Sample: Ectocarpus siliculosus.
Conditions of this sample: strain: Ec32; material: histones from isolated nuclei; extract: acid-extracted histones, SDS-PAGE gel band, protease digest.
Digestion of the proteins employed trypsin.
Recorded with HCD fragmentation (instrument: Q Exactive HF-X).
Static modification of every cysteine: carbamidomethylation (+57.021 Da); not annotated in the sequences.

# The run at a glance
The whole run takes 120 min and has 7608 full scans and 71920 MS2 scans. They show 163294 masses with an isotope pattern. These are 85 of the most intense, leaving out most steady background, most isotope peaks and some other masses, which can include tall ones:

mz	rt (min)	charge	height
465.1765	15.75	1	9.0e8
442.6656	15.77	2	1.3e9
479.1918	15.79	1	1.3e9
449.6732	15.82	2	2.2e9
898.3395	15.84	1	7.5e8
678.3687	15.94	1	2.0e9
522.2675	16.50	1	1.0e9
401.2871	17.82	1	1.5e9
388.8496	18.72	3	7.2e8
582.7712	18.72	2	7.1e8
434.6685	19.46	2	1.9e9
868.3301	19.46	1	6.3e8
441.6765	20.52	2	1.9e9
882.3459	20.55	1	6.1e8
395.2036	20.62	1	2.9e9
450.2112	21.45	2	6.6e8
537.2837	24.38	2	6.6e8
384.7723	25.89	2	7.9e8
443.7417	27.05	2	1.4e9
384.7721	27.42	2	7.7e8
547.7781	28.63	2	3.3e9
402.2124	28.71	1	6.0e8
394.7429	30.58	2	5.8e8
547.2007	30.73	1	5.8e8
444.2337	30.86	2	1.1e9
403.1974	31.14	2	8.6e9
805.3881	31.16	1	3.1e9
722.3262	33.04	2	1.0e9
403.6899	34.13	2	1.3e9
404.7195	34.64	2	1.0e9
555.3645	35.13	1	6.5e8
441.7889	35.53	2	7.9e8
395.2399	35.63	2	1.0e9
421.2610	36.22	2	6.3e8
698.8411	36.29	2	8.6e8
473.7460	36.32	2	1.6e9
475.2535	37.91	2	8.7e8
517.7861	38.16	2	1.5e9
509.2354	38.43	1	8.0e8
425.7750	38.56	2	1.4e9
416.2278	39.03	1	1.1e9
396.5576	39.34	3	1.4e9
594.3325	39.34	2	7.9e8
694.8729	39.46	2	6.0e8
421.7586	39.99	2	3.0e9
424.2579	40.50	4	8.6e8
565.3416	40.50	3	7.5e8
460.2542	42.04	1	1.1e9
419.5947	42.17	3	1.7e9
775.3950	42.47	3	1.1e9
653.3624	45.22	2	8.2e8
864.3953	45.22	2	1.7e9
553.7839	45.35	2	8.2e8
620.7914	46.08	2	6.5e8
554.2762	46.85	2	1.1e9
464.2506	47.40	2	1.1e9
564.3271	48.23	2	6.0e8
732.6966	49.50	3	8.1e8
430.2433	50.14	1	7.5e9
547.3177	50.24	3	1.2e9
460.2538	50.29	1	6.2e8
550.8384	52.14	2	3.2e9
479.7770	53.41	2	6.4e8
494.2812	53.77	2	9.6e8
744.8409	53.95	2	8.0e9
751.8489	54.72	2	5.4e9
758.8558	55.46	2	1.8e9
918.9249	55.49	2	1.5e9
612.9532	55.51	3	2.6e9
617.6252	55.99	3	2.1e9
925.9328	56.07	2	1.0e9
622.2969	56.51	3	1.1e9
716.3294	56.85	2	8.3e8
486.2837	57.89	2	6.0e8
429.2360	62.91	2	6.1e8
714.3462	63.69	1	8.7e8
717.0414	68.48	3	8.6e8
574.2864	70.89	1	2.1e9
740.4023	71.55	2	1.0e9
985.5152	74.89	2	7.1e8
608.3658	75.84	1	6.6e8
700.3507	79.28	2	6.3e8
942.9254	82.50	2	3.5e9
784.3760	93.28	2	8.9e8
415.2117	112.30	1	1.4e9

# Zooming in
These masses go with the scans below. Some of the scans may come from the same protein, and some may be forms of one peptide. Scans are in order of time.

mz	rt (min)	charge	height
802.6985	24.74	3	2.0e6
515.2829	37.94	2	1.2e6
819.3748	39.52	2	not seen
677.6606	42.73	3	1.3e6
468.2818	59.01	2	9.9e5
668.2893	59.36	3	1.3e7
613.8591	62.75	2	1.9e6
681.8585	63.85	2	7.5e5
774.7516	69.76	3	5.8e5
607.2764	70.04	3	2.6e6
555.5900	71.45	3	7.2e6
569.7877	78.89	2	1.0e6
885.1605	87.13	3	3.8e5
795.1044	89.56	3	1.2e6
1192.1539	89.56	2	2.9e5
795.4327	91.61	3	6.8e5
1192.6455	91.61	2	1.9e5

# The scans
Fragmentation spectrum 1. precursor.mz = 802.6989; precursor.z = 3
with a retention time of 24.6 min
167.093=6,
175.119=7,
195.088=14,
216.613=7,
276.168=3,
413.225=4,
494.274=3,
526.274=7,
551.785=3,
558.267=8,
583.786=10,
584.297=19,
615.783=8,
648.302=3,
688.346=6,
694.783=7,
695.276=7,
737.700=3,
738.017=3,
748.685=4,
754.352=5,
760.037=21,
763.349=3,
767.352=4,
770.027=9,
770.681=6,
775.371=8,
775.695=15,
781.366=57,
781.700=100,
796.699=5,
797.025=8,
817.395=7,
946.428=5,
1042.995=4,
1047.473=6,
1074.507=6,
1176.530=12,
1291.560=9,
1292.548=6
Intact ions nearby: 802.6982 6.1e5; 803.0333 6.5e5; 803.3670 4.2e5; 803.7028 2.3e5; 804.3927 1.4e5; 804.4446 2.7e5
Matched peaks: none made
Possible identities: unidentified

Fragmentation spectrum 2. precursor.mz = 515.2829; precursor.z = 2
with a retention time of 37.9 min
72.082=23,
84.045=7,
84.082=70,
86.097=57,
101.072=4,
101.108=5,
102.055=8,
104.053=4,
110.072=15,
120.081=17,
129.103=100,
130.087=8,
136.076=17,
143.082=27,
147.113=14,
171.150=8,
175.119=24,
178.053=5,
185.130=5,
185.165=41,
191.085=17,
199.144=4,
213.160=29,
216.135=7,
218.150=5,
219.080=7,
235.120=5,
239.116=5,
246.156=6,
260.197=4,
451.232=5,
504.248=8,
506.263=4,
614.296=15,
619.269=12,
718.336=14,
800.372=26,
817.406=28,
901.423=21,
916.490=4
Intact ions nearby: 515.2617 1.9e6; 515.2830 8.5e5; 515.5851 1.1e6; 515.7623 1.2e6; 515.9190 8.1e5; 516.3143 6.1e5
Matched peaks: 72.082 = V immonium; 84.045 = E-H2O immonium; 86.097 = L/I immonium; 102.055 = E immonium; 175.119 = y(1); 185.165 = a(2); 213.160 = b(2); 246.156 = y(2); 619.269 = y(5); 718.336 = y(6); 817.406 = y(7)
Possible identities:
1) IVVVDEEAR (confident)

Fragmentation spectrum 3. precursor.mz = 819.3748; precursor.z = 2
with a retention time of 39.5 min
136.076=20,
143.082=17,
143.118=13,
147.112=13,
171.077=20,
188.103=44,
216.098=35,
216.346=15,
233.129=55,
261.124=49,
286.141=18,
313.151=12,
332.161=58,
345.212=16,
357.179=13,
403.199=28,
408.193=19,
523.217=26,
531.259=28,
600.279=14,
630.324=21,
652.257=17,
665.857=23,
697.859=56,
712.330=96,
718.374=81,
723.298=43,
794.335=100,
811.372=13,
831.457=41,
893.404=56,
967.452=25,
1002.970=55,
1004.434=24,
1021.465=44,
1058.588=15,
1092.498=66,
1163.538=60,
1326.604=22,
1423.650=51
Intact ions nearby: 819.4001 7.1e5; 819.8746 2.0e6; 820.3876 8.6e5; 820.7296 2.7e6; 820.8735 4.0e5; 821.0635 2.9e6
Matched peaks: none made
Possible identities: not identified

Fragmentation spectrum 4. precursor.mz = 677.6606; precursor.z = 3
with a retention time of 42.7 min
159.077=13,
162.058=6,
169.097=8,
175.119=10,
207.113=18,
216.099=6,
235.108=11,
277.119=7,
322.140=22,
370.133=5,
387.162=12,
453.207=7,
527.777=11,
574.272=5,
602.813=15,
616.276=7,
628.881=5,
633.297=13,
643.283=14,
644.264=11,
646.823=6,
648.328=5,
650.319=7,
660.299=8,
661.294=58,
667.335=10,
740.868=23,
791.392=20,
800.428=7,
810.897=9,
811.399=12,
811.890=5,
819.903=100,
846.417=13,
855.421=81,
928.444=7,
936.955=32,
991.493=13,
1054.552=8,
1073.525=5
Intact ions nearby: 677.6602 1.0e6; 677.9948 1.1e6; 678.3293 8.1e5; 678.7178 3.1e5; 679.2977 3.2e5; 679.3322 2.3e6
Matched peaks: 159.077 = b(2); 175.119 = y(1); 207.113 = int(AY-CO); 235.108 = int(AY); 277.119 = int(FE); 322.140 = b(3); 602.813 = y(11)^2; 667.335 = y(12)^2; 740.868 = y(13)^2; 791.392 = y(14)^2; 810.897 = y(15)-H2O^2; 811.399 = y(15)-H2O^2 iso1; 819.903 = y(15)^2; 846.417 = y(16)-H2O^2; 855.421 = y(16)^2; 928.444 = y(17)-NH3^2; 936.955 = y(17)^2; 991.493 = y(9)
Possible identities:
1) SAYAGTFEGRPSSFQQAAR (confident)

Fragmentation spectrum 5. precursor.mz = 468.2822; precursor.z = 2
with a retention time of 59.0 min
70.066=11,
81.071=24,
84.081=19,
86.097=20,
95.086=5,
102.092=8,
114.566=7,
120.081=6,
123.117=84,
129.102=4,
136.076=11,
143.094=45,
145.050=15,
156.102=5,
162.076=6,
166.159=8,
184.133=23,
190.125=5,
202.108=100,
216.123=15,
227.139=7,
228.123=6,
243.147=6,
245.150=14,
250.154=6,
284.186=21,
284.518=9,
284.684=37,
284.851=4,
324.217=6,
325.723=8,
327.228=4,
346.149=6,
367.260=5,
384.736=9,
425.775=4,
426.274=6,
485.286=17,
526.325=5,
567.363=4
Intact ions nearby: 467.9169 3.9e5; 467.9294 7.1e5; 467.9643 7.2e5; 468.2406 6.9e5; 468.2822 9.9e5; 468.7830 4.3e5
Matched peaks: 84.081 = K-NH3 immonium; 86.097 = L/I immonium; 120.081 = F immonium; 129.102 = y(1)-H2O
Possible identities:
1) LSAVSAFLK (tentative)

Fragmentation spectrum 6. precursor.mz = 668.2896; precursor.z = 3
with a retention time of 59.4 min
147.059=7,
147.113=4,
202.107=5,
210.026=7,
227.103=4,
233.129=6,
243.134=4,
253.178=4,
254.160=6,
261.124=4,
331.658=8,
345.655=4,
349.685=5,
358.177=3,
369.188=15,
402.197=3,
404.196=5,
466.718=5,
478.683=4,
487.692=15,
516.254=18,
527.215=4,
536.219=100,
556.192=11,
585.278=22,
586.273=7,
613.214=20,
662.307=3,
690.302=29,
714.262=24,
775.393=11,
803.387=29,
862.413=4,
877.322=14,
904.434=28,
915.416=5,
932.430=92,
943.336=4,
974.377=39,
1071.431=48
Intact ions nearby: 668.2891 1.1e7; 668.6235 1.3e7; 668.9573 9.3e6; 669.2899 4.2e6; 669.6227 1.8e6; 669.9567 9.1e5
Matched peaks: none made
Possible identities: unidentified

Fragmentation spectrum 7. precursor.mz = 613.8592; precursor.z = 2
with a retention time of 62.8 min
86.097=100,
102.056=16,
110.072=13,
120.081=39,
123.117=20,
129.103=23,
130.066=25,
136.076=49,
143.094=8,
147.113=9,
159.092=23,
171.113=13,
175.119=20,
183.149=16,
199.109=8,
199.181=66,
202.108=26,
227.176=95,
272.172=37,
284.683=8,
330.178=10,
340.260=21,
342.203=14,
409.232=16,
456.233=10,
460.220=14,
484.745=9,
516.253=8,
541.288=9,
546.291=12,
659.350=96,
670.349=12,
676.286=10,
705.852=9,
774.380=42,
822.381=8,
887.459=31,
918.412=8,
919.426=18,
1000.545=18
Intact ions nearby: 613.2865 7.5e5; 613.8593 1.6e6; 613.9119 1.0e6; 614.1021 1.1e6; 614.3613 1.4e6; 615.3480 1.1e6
Matched peaks: 86.097 = L/I immonium; 171.113 = int(PT-CO); 175.119 = y(1); 199.109 = int(PT); 199.181 = a(2); 227.176 = b(2); 330.178 = y(6)^2; 340.260 = b(3); 342.203 = int(ILD); 659.350 = y(6); 774.380 = y(7); 887.459 = y(8); 1000.545 = y(9)
Possible identities:
1) LLILDPTSQAR (confident)

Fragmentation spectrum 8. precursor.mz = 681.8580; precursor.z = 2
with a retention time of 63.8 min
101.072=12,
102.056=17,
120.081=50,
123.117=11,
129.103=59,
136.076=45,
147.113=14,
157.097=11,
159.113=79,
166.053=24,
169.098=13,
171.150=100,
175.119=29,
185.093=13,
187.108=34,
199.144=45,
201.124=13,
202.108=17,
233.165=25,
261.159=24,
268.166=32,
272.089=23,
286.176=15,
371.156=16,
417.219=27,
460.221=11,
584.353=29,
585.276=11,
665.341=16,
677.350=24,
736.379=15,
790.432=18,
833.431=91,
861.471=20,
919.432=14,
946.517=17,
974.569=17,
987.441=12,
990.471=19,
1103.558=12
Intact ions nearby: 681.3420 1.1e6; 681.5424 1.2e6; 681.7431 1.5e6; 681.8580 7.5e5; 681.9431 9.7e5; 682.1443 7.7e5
Matched peaks: 129.103 = y(1)-H2O; 147.113 = y(1); 272.089 = b(3)-H2O; 371.156 = b(4)-H2O; 677.350 = y(7); 790.432 = y(8); 861.471 = y(9); 974.569 = y(10)
Possible identities:
1) DSSVLAISGGDLTK (fairly confident)

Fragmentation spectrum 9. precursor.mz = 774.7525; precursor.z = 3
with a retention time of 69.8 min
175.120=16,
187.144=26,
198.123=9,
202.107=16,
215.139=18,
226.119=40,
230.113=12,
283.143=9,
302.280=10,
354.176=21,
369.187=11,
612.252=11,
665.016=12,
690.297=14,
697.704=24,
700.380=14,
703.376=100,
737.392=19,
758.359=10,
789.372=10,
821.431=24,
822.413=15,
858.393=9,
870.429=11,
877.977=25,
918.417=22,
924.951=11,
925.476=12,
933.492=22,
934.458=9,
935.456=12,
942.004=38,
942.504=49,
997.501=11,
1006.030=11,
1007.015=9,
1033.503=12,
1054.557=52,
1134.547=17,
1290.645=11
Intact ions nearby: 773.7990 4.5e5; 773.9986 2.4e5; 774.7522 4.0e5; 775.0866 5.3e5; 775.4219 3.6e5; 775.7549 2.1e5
Matched peaks: 187.144 = y(3)^2; 215.139 = b(2); 354.176 = int(PQQ); 700.380 = y(13)^2; 703.376 = y(19)^3; 821.431 = y(15)^2; 877.977 = y(16)^2; 933.492 = y(17)-NH3^2; 942.004 = y(17)^2; 942.504 = y(17)^2 iso1; 1006.030 = y(18)^2; 1054.557 = y(19)^2
Possible identities:
1) ITPQQLNQAEEGVQRAEGLIK (fairly confident)

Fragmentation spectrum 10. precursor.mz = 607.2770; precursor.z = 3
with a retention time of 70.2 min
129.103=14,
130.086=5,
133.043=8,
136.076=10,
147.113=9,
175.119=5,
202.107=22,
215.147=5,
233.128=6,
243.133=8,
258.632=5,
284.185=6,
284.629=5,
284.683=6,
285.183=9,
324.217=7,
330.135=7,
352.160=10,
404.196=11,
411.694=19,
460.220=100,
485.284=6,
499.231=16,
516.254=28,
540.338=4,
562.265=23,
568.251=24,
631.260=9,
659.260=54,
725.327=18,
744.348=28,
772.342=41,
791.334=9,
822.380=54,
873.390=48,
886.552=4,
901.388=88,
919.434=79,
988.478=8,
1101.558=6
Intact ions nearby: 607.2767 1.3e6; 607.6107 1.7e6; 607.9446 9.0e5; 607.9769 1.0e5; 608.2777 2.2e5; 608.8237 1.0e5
Matched peaks: none made
Possible identities: not identified

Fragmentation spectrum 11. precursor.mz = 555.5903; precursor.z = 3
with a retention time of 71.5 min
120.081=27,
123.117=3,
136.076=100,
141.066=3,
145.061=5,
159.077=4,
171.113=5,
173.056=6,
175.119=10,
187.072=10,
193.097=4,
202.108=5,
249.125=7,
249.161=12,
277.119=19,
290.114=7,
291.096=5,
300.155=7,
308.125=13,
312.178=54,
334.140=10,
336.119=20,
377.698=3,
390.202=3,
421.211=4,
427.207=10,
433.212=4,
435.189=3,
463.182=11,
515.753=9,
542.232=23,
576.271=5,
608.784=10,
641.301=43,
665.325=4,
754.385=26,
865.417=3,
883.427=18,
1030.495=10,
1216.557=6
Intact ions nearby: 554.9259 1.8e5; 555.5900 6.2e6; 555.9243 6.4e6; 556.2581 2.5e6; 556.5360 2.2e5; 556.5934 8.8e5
Matched peaks: none made
Possible identities: not identified

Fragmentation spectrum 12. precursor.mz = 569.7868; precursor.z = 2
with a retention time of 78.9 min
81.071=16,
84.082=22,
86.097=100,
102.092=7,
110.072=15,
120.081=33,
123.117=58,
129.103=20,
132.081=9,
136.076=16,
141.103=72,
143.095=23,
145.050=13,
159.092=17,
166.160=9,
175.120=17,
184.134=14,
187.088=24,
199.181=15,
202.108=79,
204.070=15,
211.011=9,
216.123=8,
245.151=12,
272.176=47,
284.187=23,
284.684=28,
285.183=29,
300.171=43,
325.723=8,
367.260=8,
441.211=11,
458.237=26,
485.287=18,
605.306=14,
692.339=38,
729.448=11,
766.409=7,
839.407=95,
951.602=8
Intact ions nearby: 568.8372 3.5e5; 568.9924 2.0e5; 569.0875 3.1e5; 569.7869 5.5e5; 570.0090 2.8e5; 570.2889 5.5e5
Matched peaks: 86.097 = L/I immonium; 120.081 = F immonium; 159.092 = W immonium; 175.120 = y(1); 272.176 = a(2); 300.171 = b(2); 441.211 = y(4)-NH3; 458.237 = y(4); 605.306 = y(5); 692.339 = y(6); 839.407 = y(7)
Possible identities:
1) LWFSFPGER (confident)

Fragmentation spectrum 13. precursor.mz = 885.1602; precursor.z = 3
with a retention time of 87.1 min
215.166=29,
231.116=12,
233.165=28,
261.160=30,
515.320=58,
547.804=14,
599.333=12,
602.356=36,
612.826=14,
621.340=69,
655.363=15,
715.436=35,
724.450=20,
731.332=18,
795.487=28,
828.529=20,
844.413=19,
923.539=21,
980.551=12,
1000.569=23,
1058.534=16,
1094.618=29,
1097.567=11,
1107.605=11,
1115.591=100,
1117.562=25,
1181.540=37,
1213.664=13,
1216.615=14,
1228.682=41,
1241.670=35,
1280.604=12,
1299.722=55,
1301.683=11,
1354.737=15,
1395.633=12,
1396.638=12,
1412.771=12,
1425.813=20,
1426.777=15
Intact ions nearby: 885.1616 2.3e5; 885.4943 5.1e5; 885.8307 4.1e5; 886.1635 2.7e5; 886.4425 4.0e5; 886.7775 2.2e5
Matched peaks: 233.165 = int(FI-CO); 261.160 = int(FI); 515.320 = y(5); 547.804 = b(10)^2; 602.356 = y(6); 612.826 = b(11)-NH3^2; 621.340 = b(11)^2; 715.436 = y(7); 724.450 = b(6); 795.487 = b(7); 828.529 = y(8); 923.539 = b(8); 980.551 = b(9); 1000.569 = y(10); 1094.618 = b(10); 1097.567 = y(11)-H2O; 1115.591 = y(11); 1228.682 = y(12); 1241.670 = b(11); 1299.722 = y(13); 1354.737 = b(12); 1425.813 = b(13)
Possible identities:
1) LRLQNVAQGNFIALN[Deamidated]GDILSPLASK (confident)

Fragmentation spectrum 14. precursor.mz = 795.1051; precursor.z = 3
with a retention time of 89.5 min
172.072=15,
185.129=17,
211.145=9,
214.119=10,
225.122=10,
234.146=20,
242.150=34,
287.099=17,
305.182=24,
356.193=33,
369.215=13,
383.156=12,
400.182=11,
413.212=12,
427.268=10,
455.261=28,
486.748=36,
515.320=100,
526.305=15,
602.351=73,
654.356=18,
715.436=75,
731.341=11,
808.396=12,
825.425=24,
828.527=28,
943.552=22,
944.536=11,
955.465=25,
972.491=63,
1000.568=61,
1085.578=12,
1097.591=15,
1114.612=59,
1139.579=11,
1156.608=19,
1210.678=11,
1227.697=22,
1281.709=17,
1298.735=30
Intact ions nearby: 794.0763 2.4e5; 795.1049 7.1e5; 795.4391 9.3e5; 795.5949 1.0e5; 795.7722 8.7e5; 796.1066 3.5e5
Relative to scan 13, this peptide measures about 270.17 Da lighter. The peaks in common include that scan's y(5), y(6), y(7), y(8) and y(10).
Matched peaks: 172.072 = int(GN); 185.129 = int(IA); 211.145 = int(PL); 214.119 = int(NV); 225.122 = b(2)-NH3; 234.146 = y(2); 242.150 = b(2); 287.099 = int(NGD); 305.182 = y(3); 356.193 = b(3); 369.215 = int(SPLA); 400.182 = int(LNGD); 413.212 = int(QNVA); 427.268 = a(4); 455.261 = b(4); 515.320 = y(5); 526.305 = b(5); 602.351 = y(6); 654.356 = b(6); 715.436 = y(7); 808.396 = b(8)-NH3; 825.425 = b(8); 828.527 = y(8); 943.552 = y(9); 955.465 = b(9)-NH3; 972.491 = b(9); 1000.568 = y(10); 1085.578 = b(10); 1097.591 = y(11)-NH3; 1114.612 = y(11); 1139.579 = b(11)-NH3; 1156.608 = b(11); 1210.678 = y(12)-NH3; 1227.697 = y(12); 1281.709 = y(13)-NH3; 1298.735 = y(13)
Possible identities:
1) LQNVAQGNFIALNGDILSPLASK (confident)

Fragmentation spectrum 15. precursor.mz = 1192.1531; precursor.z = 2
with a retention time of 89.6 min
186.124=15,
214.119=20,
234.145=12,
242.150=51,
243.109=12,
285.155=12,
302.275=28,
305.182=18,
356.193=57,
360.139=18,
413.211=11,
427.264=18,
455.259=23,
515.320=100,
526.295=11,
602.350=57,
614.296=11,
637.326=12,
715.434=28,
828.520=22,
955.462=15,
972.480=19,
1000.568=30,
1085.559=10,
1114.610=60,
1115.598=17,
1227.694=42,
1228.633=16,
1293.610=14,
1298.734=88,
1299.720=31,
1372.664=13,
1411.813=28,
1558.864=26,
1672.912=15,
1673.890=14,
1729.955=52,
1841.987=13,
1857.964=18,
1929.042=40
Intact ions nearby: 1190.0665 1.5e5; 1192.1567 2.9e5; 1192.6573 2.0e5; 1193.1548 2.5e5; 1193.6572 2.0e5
Same neutral mass as scan 14, in a different charge state and at about the same time. Recurring here: that scan's y(5), y(6), y(7), y(8), y(10), y(11), y(12) and y(13).
Matched peaks: 186.124 = int(NV-CO); 214.119 = int(NV); 234.145 = y(2); 242.150 = b(2); 243.109 = int(QN); 285.155 = int(NVA); 305.182 = y(3); 356.193 = b(3); 413.211 = int(QNVA); 427.264 = a(4); 455.259 = b(4); 515.320 = y(5); 526.295 = b(5); 602.350 = y(6); 637.326 = b(6)-NH3; 715.434 = y(7); 828.520 = y(8); 955.462 = b(9)-NH3; 972.480 = b(9); 1000.568 = y(10); 1114.610 = y(11); 1227.694 = y(12); 1298.734 = y(13); 1411.813 = y(14); 1672.912 = y(16); 1729.955 = y(17); 1929.042 = y(19)
Possible identities:
1) LQNVAQGNFIALNGDILSPLASK (confident)

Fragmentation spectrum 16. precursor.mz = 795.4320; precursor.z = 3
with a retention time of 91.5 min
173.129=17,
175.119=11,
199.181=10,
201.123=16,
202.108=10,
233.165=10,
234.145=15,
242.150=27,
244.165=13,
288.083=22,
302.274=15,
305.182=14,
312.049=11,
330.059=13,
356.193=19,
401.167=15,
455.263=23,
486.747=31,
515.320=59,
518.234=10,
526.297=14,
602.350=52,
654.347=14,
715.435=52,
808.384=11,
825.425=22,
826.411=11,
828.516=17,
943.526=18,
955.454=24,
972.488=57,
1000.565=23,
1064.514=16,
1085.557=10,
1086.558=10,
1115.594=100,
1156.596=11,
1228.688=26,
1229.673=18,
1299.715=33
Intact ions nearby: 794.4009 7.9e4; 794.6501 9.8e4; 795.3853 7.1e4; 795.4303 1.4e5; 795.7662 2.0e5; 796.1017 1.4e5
Relative to scan 14, this peptide measures about 0.98 Da heavier. The peaks in common include scan 14's b(11), y(2), y(3), y(5), y(6), y(7), y(8) and y(10). Shifted by that mass: that scan's y(11) to 1115.594, y(12) to 1228.688, y(13) to 1299.715.
Matched peaks: 201.123 = y(4)-NH3^2; 234.145 = y(2); 242.150 = b(2); 288.083 = int(N[Deamidated]GD); 305.182 = y(3); 356.193 = b(3); 401.167 = int(LN[Deamidated]GD); 455.263 = b(4); 515.320 = y(5); 526.297 = b(5); 602.350 = y(6); 715.435 = y(7); 808.384 = b(8)-NH3; 825.425 = b(8); 828.516 = y(8); 955.454 = b(9)-NH3; 972.488 = b(9); 1000.565 = y(10); 1115.594 = y(11); 1156.596 = b(11); 1228.688 = y(12); 1299.715 = y(13)
Possible identities:
1) LQNVAQGNFIALN[Deamidated]GDILSPLASK (confident)

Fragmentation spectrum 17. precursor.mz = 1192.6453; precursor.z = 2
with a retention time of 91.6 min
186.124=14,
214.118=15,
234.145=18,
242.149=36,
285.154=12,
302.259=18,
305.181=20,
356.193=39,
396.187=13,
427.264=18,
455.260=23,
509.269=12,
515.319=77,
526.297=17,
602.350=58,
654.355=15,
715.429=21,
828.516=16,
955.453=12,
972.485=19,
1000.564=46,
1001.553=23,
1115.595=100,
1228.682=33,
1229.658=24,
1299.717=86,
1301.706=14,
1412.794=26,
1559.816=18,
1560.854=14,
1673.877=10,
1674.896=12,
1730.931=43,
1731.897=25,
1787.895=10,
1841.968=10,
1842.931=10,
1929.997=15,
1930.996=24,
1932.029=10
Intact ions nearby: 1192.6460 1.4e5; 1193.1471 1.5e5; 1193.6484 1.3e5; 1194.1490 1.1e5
The same neutral mass as scan 16, at another charge and at about the same time. The peaks in common include scan 16's y(5), y(6), y(7), y(8), y(10), y(11), y(12) and y(13).
Matched peaks: 186.124 = int(NV-CO); 214.118 = int(NV); 234.145 = y(2); 242.149 = b(2); 285.154 = int(NVA); 305.181 = y(3); 356.193 = b(3); 427.264 = a(4); 455.260 = b(4); 509.269 = b(5)-NH3; 515.319 = y(5); 526.297 = b(5); 602.350 = y(6); 654.355 = b(6); 715.429 = y(7); 828.516 = y(8); 955.453 = b(9)-NH3; 972.485 = b(9); 1000.564 = y(10); 1115.595 = y(11); 1228.682 = y(12); 1299.717 = y(13); 1412.794 = y(14); 1730.931 = y(17); 1841.968 = y(18)-NH3
Possible identities:
1) LQNVAQGNFIALN[Deamidated]GDILSPLASK (confident)

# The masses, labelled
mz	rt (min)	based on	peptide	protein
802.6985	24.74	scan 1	unknown	-
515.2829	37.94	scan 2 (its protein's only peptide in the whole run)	IVVVDEEAR	5\'-AMP-activated protein kinase subunit gamma-1 (AMPK gamma-1 chain) (AMPKg) (D7FN02) (rests on one peptide)
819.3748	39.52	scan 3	unknown	-
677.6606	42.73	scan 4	SAYAGTFEGRPSSFQQAAR	PDZ domain-containing protein (D8LNJ5)
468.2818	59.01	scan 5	LSAVSAFLK (uncertain)	PFfh, if the peptide is right
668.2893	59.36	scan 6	unknown	-
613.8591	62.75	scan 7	LLILDPTSQAR	PFfh
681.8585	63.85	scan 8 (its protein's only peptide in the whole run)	DSSVLAISGGDLTK	Macro domain-containing protein (D7G8R1) (rests on one peptide)
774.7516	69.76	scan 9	ITPQQLNQAEEGVQRAEGLIK	PFfh
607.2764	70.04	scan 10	unknown	-
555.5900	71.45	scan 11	unknown	-
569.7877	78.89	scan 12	LWFSFPGER	PDZ domain-containing protein (D8LNJ5)
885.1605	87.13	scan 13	LRLQNVAQGNFIALN[Deamidated]GDILSPLASK	ycf54
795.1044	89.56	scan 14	LQNVAQGNFIALNGDILSPLASK	ycf54
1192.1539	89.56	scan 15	LQNVAQGNFIALNGDILSPLASK	ycf54
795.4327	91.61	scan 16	LQNVAQGNFIALN[Deamidated]GDILSPLASK	ycf54
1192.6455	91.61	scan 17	LQNVAQGNFIALN[Deamidated]GDILSPLASK	ycf54

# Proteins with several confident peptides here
- Scans 4 and 12: 2 peptides of PDZ domain-containing protein (Esi_0486_0010, D8LNJ5). These scans cover residues 548-575 of its 677 residues.
- Scans 7 and 9: 2 peptides of signal-recognition-particle GTPase (PFfh, D8LN22). These scans cover residues 424-444 and 456-466 of its 557 residues. Scan 5 may belong here too.
- Scans 13, 14, 15, 16 and 17: 2 peptides of Uncharacterized protein ycf54 (ycf54, D1J778). These scans cover residues 144-168 of its 172 residues.